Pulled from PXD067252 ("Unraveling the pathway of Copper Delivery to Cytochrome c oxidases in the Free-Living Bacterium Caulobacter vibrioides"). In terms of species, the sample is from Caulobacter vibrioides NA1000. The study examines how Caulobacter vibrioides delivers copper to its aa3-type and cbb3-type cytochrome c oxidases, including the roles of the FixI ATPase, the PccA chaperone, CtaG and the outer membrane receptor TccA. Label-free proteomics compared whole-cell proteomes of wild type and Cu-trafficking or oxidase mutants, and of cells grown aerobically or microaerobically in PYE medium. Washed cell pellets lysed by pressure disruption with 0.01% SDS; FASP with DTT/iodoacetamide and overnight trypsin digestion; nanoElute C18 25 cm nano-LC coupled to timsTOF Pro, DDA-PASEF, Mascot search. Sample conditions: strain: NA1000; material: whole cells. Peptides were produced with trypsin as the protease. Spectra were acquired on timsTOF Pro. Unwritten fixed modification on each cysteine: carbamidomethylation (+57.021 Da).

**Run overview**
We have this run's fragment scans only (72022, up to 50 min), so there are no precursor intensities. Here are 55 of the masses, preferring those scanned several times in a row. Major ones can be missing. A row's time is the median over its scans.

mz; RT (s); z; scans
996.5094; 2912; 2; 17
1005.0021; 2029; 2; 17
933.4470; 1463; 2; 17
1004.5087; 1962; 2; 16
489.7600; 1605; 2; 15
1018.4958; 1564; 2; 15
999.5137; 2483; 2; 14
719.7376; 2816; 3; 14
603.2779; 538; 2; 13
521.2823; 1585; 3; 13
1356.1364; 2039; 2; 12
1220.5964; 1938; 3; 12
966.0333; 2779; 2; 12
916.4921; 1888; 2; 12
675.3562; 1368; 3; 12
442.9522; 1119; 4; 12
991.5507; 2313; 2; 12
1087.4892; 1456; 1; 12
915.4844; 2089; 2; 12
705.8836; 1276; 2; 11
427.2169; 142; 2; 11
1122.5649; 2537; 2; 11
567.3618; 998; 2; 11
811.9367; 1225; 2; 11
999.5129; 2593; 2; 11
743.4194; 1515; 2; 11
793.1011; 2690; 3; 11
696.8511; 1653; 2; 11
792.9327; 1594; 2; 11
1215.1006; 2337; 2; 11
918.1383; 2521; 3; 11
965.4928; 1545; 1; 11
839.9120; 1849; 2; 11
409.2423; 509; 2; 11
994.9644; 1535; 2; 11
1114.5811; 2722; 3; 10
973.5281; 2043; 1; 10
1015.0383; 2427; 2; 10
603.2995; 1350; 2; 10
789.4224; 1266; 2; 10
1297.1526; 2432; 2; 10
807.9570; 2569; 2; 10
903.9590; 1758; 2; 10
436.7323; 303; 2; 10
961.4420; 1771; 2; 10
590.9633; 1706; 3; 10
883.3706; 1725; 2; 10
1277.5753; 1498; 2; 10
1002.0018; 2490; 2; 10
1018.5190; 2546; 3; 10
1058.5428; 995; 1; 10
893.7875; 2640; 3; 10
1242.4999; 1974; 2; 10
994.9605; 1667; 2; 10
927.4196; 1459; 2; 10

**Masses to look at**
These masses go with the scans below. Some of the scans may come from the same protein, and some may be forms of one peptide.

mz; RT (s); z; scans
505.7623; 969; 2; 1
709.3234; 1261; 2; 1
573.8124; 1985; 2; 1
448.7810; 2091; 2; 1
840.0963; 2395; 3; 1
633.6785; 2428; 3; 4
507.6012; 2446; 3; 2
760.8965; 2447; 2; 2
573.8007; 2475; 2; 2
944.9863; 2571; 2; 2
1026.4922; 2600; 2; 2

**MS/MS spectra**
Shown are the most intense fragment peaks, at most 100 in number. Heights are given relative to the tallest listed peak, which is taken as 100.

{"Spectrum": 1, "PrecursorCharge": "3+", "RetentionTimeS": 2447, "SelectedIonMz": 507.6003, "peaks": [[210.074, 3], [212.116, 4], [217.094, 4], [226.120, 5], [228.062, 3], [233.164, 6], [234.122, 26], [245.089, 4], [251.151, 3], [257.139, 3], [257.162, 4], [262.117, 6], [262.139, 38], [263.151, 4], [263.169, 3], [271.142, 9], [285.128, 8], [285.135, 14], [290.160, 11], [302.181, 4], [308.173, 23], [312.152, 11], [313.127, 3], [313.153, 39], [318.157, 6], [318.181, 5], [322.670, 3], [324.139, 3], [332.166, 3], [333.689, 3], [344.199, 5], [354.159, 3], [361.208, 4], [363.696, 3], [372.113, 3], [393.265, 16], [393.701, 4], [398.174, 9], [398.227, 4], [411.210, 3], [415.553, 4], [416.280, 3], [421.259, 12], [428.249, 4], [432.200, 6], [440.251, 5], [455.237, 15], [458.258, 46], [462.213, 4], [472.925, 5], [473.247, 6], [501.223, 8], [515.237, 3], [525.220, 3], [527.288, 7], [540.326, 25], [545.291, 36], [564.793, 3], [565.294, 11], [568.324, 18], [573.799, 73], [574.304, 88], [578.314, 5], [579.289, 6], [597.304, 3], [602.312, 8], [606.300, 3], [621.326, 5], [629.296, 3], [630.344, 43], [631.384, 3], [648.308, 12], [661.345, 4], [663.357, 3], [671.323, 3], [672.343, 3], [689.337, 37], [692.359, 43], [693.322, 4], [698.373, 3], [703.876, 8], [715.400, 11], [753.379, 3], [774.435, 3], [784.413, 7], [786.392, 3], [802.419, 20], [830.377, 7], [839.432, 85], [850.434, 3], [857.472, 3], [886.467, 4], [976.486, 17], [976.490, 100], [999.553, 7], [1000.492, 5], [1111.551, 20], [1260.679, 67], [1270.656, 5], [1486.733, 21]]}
Candidate: NFIGIHFFSPVDK
ID confidence: 0.99
Identified fragments:
mz,ion
262.139,y2
361.208,y3
458.258,y4
545.291,y5
692.359,y6
839.432,y7
573.799,y10++
703.876,y12++
262.117,b2
976.490,b8
440.251,y4-H2O
411.210,y7-H2O++
564.793,y10-H2O++
565.294,y10-NH3++
245.089,b2-NH3
527.288,b5-H2O
621.326,b11-H2O++
234.122,a2
251.151,int. IH
257.139,int. HF-CO
285.135,int. HF
308.173,int. GIH
312.152,int. PVD
318.181,int. FIG
432.200,int. HFF
455.237,int. GIHF
574.304,y10++ isotope

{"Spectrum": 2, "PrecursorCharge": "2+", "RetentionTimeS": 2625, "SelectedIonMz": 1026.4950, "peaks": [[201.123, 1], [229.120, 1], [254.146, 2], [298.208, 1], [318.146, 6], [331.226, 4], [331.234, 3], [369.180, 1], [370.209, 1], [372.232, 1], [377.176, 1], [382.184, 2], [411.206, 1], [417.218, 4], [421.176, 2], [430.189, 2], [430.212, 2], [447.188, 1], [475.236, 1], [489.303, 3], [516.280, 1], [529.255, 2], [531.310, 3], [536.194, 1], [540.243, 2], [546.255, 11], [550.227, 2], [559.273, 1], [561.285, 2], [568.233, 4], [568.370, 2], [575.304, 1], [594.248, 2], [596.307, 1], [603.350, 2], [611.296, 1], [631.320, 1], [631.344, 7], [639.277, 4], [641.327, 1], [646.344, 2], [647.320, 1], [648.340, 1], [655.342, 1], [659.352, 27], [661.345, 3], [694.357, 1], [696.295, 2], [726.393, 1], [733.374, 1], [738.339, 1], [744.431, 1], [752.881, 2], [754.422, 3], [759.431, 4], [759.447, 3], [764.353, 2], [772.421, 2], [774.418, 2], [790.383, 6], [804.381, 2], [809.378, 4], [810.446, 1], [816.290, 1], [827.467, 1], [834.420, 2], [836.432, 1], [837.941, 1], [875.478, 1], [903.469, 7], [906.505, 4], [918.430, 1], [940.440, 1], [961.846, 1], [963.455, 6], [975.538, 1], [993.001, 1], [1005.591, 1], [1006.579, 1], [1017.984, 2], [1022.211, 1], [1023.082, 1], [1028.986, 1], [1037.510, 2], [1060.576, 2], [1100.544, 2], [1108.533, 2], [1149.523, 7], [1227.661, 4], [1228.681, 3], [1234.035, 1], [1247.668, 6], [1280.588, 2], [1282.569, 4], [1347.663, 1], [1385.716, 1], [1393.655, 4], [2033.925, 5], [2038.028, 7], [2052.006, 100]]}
Candidate: M[Oxidation]GLVEIIMGEETSDEALAK
ID confidence: 0.99
Identified fragments:
mz,ion
331.234,y3
531.310,y5
646.344,y6
733.374,y7
834.420,y8
963.455,y9
1149.523,y11
1280.588,y12
1393.655,y13
318.146,b3
417.218,b4
546.255,b5
659.352,b6
772.421,b7
903.469,b8
201.123,y2-NH3
809.378,y15-H2O++
641.327,b6-H2O
754.422,b7-H2O
744.431,a7
875.478,a8
1017.984,precursor-NH3++

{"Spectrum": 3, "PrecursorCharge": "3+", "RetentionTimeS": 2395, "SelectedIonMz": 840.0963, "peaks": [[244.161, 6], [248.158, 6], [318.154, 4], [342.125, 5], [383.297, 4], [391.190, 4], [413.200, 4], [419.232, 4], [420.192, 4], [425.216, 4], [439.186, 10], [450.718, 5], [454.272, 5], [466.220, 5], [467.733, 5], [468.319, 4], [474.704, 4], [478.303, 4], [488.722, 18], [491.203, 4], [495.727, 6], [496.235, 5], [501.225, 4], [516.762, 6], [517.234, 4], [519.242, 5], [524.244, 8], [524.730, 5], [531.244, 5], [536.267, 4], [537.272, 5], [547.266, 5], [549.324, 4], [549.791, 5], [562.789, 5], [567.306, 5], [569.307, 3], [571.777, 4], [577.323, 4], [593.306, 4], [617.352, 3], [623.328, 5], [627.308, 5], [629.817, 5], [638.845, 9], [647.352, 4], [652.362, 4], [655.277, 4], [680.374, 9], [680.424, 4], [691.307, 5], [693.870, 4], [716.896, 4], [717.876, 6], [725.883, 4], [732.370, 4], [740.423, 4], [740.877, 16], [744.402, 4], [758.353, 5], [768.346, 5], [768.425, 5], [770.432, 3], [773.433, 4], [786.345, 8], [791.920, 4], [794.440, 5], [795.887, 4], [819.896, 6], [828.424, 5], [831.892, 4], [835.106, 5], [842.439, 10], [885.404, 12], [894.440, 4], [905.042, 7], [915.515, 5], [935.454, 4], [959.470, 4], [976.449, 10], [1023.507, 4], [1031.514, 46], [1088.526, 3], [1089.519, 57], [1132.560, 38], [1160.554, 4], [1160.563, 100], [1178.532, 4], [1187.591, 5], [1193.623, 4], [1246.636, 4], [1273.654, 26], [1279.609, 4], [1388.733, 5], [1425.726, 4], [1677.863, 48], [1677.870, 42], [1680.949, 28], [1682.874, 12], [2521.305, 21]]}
Candidate: M[Oxidation]TQDKADAVLALITPTTDYAHVK
ID confidence: 0.99
Identified fragments:
mz,ion
454.272,y4
617.352,y5
732.370,y6
467.733,y8++
1031.514,y9
1132.560,y10
623.328,y11++
691.307,b6
439.186,b8++
976.449,b9
488.722,b9++
1089.519,b10
1160.563,b11
1273.654,b12
693.870,b13++
744.402,b14++
627.308,b6-CH4SO
536.267,b10-H2O++
571.777,b11-H2O++

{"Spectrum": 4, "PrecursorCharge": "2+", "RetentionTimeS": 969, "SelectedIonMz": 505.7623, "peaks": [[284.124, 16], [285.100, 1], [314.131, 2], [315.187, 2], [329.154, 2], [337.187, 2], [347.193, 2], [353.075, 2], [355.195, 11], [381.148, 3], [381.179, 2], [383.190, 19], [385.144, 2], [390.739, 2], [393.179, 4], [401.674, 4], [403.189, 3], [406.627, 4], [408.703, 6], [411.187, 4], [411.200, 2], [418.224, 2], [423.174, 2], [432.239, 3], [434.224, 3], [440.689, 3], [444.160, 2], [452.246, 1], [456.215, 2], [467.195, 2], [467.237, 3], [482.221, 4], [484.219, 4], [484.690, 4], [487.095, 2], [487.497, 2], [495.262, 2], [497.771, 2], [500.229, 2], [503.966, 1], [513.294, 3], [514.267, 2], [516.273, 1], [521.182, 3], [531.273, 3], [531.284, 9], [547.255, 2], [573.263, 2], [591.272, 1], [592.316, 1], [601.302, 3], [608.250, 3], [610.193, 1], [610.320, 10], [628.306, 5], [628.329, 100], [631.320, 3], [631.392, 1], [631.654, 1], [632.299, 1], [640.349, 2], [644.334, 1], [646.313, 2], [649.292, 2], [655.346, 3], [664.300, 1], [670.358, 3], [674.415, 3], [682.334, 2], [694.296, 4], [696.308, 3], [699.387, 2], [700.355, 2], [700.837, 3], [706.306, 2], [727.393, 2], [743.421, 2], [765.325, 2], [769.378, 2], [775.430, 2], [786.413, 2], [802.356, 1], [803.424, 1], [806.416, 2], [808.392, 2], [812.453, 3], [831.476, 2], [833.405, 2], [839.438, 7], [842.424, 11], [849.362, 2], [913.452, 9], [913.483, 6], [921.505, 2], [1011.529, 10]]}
Candidate: PADVPPSEAK
ID confidence: 0.99
Identified fragments:
mz,ion
347.193,y3
434.224,y4
531.273,y5
628.329,y6
727.393,y7
842.424,y8
913.452,y9
284.124,b3
383.190,b4
610.320,y6-H2O
355.195,y7-H2O++
646.313,b7-H2O
411.187,int. PPSE
482.221,int. PPSEA

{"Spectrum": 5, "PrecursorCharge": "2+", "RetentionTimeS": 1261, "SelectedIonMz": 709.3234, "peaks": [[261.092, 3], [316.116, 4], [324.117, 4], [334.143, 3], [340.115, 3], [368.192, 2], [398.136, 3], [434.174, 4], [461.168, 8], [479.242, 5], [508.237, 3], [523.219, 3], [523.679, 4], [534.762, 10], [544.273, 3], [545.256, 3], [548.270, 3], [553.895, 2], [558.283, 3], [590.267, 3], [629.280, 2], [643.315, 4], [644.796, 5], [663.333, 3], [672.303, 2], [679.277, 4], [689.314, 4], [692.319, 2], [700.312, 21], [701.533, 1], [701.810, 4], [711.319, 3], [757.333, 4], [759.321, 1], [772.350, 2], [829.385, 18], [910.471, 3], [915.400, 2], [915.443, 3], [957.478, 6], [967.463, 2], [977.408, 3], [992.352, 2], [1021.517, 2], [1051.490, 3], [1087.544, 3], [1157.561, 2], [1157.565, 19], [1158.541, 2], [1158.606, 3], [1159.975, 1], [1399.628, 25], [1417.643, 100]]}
Candidate: EMAEKGETFYGR
ID confidence: 0.99
Identified fragments:
mz,ion
643.315,y5
772.350,y6
829.385,y7
957.478,y8
479.242,y8++
1157.561,y10
644.796,y11++
261.092,b2
461.168,b4
534.762,y9-H2O++
757.333,b7-H2O
700.312,precursor-H2O++
1417.643,precursor

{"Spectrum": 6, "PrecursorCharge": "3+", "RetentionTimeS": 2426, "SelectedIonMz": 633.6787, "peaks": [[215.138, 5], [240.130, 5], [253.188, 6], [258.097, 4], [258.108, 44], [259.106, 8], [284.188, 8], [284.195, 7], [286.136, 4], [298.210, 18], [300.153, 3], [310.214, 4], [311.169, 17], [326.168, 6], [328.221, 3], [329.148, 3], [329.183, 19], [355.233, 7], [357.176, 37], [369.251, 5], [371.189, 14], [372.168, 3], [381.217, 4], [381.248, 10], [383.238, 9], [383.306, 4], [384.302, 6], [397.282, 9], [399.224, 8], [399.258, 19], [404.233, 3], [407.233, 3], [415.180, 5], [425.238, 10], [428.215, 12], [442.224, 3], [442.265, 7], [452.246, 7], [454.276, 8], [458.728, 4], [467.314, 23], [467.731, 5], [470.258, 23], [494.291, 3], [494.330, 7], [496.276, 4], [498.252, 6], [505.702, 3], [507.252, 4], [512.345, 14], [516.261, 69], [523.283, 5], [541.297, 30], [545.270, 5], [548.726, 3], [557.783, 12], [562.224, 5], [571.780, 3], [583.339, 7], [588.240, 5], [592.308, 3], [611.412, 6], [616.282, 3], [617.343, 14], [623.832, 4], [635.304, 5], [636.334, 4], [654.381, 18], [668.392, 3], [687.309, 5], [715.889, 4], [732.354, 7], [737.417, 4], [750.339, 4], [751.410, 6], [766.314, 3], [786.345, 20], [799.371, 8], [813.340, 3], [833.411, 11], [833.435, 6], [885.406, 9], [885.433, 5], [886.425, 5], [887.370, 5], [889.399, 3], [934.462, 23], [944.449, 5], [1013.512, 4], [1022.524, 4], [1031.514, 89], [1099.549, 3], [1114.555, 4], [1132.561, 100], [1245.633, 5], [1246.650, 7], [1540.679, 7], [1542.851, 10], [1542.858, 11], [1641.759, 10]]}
Compared with scan 3, this peptide measures about 619.25 Da lighter. Shared peaks include that scan's y4, y5, y8++, y9 and y10. Moved by the same mass: that scan's b10 to 470.258 (b5 here), b11 to 541.297 (b6 here).
Candidate: ADAVLALITPTTDYAHVK
ID confidence: 0.99
Identified fragments:
mz,ion
383.238,y3
454.276,y4
617.343,y5
833.411,y7
934.462,y8
467.731,y8++
1031.514,y9
516.261,y9++
1132.561,y10
1245.633,y11
1542.851,y14
258.108,b3
357.176,b4
470.258,b5
541.297,b6
654.381,b7
458.728,y8-H2O++
1013.512,y9-H2O
507.252,y9-H2O++
1114.555,y10-H2O
557.783,y10-H2O++
452.246,b5-H2O
523.283,b6-H2O
329.183,a4
442.265,a5
215.138,int. IT
284.195,int. AVL
298.210,int. LAL
300.153,int. TPT
310.214,int. LIT-H2O
328.221,int. LIT
355.233,int. AVLA
372.168,int. YAH
397.282,int. VLAL
399.224,int. DAVL
399.258,int. ALIT
415.180,int. PTTD

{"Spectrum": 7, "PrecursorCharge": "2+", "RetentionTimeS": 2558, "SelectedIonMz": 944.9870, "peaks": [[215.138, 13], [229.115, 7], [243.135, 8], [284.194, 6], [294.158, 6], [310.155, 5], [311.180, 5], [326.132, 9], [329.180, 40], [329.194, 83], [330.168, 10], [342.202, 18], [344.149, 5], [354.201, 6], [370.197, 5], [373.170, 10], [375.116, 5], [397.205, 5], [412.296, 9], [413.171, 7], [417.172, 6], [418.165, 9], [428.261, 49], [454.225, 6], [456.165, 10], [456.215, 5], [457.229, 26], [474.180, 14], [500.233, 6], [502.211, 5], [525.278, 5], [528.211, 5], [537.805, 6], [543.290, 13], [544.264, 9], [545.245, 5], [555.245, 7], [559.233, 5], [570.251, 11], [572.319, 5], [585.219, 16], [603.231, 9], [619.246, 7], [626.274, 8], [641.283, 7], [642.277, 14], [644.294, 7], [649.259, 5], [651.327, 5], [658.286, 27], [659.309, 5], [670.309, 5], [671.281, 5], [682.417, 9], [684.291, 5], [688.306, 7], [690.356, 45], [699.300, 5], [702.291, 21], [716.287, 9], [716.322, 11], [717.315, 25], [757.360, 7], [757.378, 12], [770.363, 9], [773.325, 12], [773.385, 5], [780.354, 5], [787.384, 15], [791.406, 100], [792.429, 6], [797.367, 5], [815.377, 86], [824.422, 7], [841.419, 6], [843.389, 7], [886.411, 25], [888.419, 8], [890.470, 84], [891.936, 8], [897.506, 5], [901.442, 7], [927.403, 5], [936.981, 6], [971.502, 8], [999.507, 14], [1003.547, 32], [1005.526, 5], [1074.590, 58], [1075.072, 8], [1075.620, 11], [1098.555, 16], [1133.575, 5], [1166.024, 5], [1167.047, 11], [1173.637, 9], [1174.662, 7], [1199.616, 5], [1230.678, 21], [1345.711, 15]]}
Candidate: IEVDSDGVALVTFDVPGR
ID confidence: 0.99
Identified fragments:
mz,ion
329.194,y3
428.261,y4
543.290,y5
690.356,y6
791.406,y7
890.470,y8
1003.547,y9
1074.590,y10
537.805,y10++
1230.678,y12
1345.711,y13
243.135,b2
342.202,b3
457.229,b4
544.264,b5
815.377,b8
886.411,b9
999.507,b10
1098.555,b11
1199.616,b12
311.180,y3-H2O
525.278,y5-H2O
773.385,y7-H2O
641.283,b6-H2O
797.367,b8-H2O
215.138,a2
787.384,a8
971.502,a10
284.194,int. VAL
375.116,int. DSDG

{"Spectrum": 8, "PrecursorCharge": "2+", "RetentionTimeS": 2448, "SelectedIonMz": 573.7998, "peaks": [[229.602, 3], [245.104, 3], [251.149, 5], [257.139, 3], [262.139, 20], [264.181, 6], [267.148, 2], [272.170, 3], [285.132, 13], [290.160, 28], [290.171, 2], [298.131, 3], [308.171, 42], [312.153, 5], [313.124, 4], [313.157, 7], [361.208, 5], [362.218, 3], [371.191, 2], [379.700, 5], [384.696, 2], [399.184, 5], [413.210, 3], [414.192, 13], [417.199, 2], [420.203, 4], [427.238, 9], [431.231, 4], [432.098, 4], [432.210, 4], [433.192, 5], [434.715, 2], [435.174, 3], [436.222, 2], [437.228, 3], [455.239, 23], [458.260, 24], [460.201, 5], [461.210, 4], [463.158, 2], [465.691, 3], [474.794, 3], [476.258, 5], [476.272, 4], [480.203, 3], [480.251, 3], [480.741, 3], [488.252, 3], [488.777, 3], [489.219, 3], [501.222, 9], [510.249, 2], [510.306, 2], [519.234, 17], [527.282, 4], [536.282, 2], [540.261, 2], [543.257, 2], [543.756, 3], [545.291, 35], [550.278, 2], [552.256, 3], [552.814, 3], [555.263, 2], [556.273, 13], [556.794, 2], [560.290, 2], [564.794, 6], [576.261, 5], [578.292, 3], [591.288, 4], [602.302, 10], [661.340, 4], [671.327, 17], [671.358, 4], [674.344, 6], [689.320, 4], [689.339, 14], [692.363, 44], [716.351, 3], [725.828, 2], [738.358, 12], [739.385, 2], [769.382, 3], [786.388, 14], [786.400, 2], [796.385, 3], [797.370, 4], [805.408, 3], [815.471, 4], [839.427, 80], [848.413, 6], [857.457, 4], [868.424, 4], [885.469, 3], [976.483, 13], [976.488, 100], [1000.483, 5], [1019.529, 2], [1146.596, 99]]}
Compared with scan 1, this peptide measures about 374.19 Da lighter. Shared peaks include that scan's y2, y3, y4, y5, y6 and y7. Shifted by that mass: scan 1's b8 to 602.302 (b5 here).
Candidate: GIHFFSPVDK
ID confidence: 0.99
Identified fragments:
mz,ion
262.139,y2
361.208,y3
458.260,y4
545.291,y5
692.363,y6
839.427,y7
976.488,y8
308.171,b3
455.239,b4
602.302,b5
689.339,b6
786.388,b7
885.469,b8
1000.483,b9
527.282,y5-H2O
674.344,y6-H2O
536.282,y9-H2O++
290.160,b3-H2O
437.228,b4-H2O
671.327,b6-H2O
384.696,b7-H2O++
661.340,a6
564.794,precursor-H2O++
1146.596,precursor
251.149,int. IH
257.139,int. HF-CO
285.132,int. HF
312.153,int. PVD
399.184,int. SPVD
431.231,int. FSPV
519.234,int. HFFS

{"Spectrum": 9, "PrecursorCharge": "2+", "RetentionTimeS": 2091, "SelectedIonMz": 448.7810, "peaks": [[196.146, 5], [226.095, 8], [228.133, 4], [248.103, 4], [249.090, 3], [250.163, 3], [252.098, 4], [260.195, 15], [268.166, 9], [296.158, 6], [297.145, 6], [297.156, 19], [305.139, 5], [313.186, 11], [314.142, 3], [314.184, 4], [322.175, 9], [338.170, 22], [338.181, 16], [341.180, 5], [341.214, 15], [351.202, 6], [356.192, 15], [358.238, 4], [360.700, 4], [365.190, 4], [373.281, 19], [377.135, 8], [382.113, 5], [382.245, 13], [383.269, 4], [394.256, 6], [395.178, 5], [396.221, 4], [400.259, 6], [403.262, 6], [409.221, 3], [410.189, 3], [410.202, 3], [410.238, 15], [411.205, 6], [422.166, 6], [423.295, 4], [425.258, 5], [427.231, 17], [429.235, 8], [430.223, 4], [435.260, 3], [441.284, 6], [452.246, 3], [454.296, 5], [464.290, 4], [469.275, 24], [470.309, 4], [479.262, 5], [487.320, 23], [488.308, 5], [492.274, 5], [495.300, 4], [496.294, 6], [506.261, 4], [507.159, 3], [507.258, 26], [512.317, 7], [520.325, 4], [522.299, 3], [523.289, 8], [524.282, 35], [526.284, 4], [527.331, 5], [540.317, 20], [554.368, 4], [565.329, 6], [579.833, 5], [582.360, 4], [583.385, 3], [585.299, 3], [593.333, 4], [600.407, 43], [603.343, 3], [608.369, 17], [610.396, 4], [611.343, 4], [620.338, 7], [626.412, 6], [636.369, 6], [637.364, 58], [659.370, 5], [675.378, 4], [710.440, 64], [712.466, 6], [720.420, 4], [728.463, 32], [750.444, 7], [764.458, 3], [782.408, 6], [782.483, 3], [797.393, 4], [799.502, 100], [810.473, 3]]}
Candidate: PAQLNILK
ID confidence: 0.99
Identified fragments:
mz,ion
260.195,y2
373.281,y3
487.320,y4
600.407,y5
728.463,y6
799.502,y7
400.259,y7++
297.156,b3
410.238,b4
524.282,b5
637.364,b6
750.444,b7
583.385,y5-NH3
782.483,y7-NH3
507.258,b5-NH3
620.338,b6-NH3
382.245,a4
228.133,int. LN
313.186,int. AQL
341.214,int. LNI
356.192,int. QLN
427.231,int. AQLN
469.275,int. QLNI

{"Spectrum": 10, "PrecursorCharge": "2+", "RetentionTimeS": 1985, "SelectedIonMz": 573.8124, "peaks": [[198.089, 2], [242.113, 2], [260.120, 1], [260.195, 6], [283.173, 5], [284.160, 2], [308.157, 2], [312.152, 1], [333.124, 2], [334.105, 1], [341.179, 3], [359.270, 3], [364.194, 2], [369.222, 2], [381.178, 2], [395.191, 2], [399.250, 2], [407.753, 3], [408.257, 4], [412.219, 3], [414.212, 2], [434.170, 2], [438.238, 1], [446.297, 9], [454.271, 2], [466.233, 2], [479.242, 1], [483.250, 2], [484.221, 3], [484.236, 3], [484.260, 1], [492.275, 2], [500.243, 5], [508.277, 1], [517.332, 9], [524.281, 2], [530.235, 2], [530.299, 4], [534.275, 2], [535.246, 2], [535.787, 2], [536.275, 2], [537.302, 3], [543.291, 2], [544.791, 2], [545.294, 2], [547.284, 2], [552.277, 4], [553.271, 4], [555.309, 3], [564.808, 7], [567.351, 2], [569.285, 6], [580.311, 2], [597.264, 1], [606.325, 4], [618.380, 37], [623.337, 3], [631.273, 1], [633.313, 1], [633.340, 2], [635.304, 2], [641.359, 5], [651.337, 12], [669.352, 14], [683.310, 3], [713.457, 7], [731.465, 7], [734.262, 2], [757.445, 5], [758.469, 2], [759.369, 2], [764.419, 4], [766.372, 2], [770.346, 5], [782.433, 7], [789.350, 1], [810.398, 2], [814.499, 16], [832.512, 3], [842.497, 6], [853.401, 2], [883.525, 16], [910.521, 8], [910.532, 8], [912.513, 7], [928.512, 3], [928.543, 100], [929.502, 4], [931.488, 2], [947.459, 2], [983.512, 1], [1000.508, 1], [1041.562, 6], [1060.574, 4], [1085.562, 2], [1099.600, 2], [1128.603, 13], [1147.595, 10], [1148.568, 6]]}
Candidate: SMNT[Dehydrated]LTASVIK
ID confidence: 0.85
Other possibilities: another sequence or form (prob. 0.15)
Identified fragments:
mz,ion
260.195,y2
359.270,y3
446.297,y4
517.332,y5
618.380,y6
731.465,y7
814.499,y8
407.753,y8++
928.543,y9
530.299,y10++
333.124,b3
1000.508,b10
713.457,y7-H2O
910.532,y9-H2O
1041.562,y10-H2O
683.310,b7-H2O
770.346,b8-H2O
564.808,precursor-H2O++
198.089,int. NT[Dehydrated]
412.219,int. NT[Dehydrated]LT

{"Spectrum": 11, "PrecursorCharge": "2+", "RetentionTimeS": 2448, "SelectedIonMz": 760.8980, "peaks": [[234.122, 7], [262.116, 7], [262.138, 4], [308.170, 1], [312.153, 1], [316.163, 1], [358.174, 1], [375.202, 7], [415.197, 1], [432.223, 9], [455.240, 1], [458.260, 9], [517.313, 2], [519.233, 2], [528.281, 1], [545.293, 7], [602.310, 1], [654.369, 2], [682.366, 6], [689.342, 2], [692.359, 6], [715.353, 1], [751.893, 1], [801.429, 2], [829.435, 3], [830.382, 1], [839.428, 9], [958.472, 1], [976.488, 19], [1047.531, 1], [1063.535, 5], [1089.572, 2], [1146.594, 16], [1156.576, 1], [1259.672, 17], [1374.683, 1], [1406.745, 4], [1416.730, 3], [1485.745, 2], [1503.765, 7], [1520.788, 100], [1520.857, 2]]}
The same neutral mass as scan 1, in a different charge state and at about the same time. Recurring here: scan 1's b2, y2, y4, y5, y6 and y7.
Candidate: NFIGIHFFSPVDK
ID confidence: 0.99
Identified fragments:
mz,ion
262.138,y2
458.260,y4
545.293,y5
692.359,y6
839.428,y7
1089.572,y9
1146.594,y10
1406.745,y12
262.116,b2
375.202,b3
432.223,b4
682.366,b6
829.435,b7
1063.535,b9
1374.683,b12
958.472,y8-H2O
358.174,b3-NH3
415.197,b4-NH3
528.281,b5-NH3
234.122,a2
654.369,a6
751.893,precursor-H2O++
1520.788,precursor
308.170,int. GIH
312.153,int. PVD
455.240,int. GIHF
519.233,int. HFFS

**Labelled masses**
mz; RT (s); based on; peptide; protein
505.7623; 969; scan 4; PADVPPSEAK; Multifunctional fatty acid oxidation complex subunit alpha FadJ (A0A0H3C4F3)
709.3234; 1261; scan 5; EMAEKGETFYGR; Multifunctional fatty acid oxidation complex subunit alpha FadJ (A0A0H3C4F3)
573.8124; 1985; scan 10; SMNT[Dehydrated]LTASVIK; Multifunctional fatty acid oxidation complex subunit alpha FadJ (A0A0H3C4F3)
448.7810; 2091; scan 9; PAQLNILK; Multifunctional fatty acid oxidation complex subunit alpha FadJ (A0A0H3C4F3)
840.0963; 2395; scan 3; M[Oxidation]TQDKADAVLALITPTTDYAHVK; Multifunctional fatty acid oxidation complex subunit alpha FadJ (A0A0H3C4F3)
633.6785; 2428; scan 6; ADAVLALITPTTDYAHVK; Multifunctional fatty acid oxidation complex subunit alpha FadJ (A0A0H3C4F3)
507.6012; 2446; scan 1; NFIGIHFFSPVDK; Multifunctional fatty acid oxidation complex subunit alpha FadJ (A0A0H3C4F3)
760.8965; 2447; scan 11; NFIGIHFFSPVDK; Multifunctional fatty acid oxidation complex subunit alpha FadJ (A0A0H3C4F3)
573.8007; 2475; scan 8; GIHFFSPVDK; Multifunctional fatty acid oxidation complex subunit alpha FadJ (A0A0H3C4F3)
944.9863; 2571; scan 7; IEVDSDGVALVTFDVPGR; Multifunctional fatty acid oxidation complex subunit alpha FadJ (A0A0H3C4F3)
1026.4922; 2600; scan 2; M[Oxidation]GLVEIIMGEETSDEALAK; Multifunctional fatty acid oxidation complex subunit alpha FadJ (A0A0H3C4F3)

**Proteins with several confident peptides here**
- Scans 1, 2, 3, 4, 5, 6, 7, 8, 9, 10 and 11: 10 peptides of Multifunctional fatty acid oxidation complex subunit alpha FadJ (CCNA_00074, A0A0H3C4F3). These scans cover residues 6-34, 257-264, 315-324, 379-401, 455-486 and 713-724 of its 733 residues.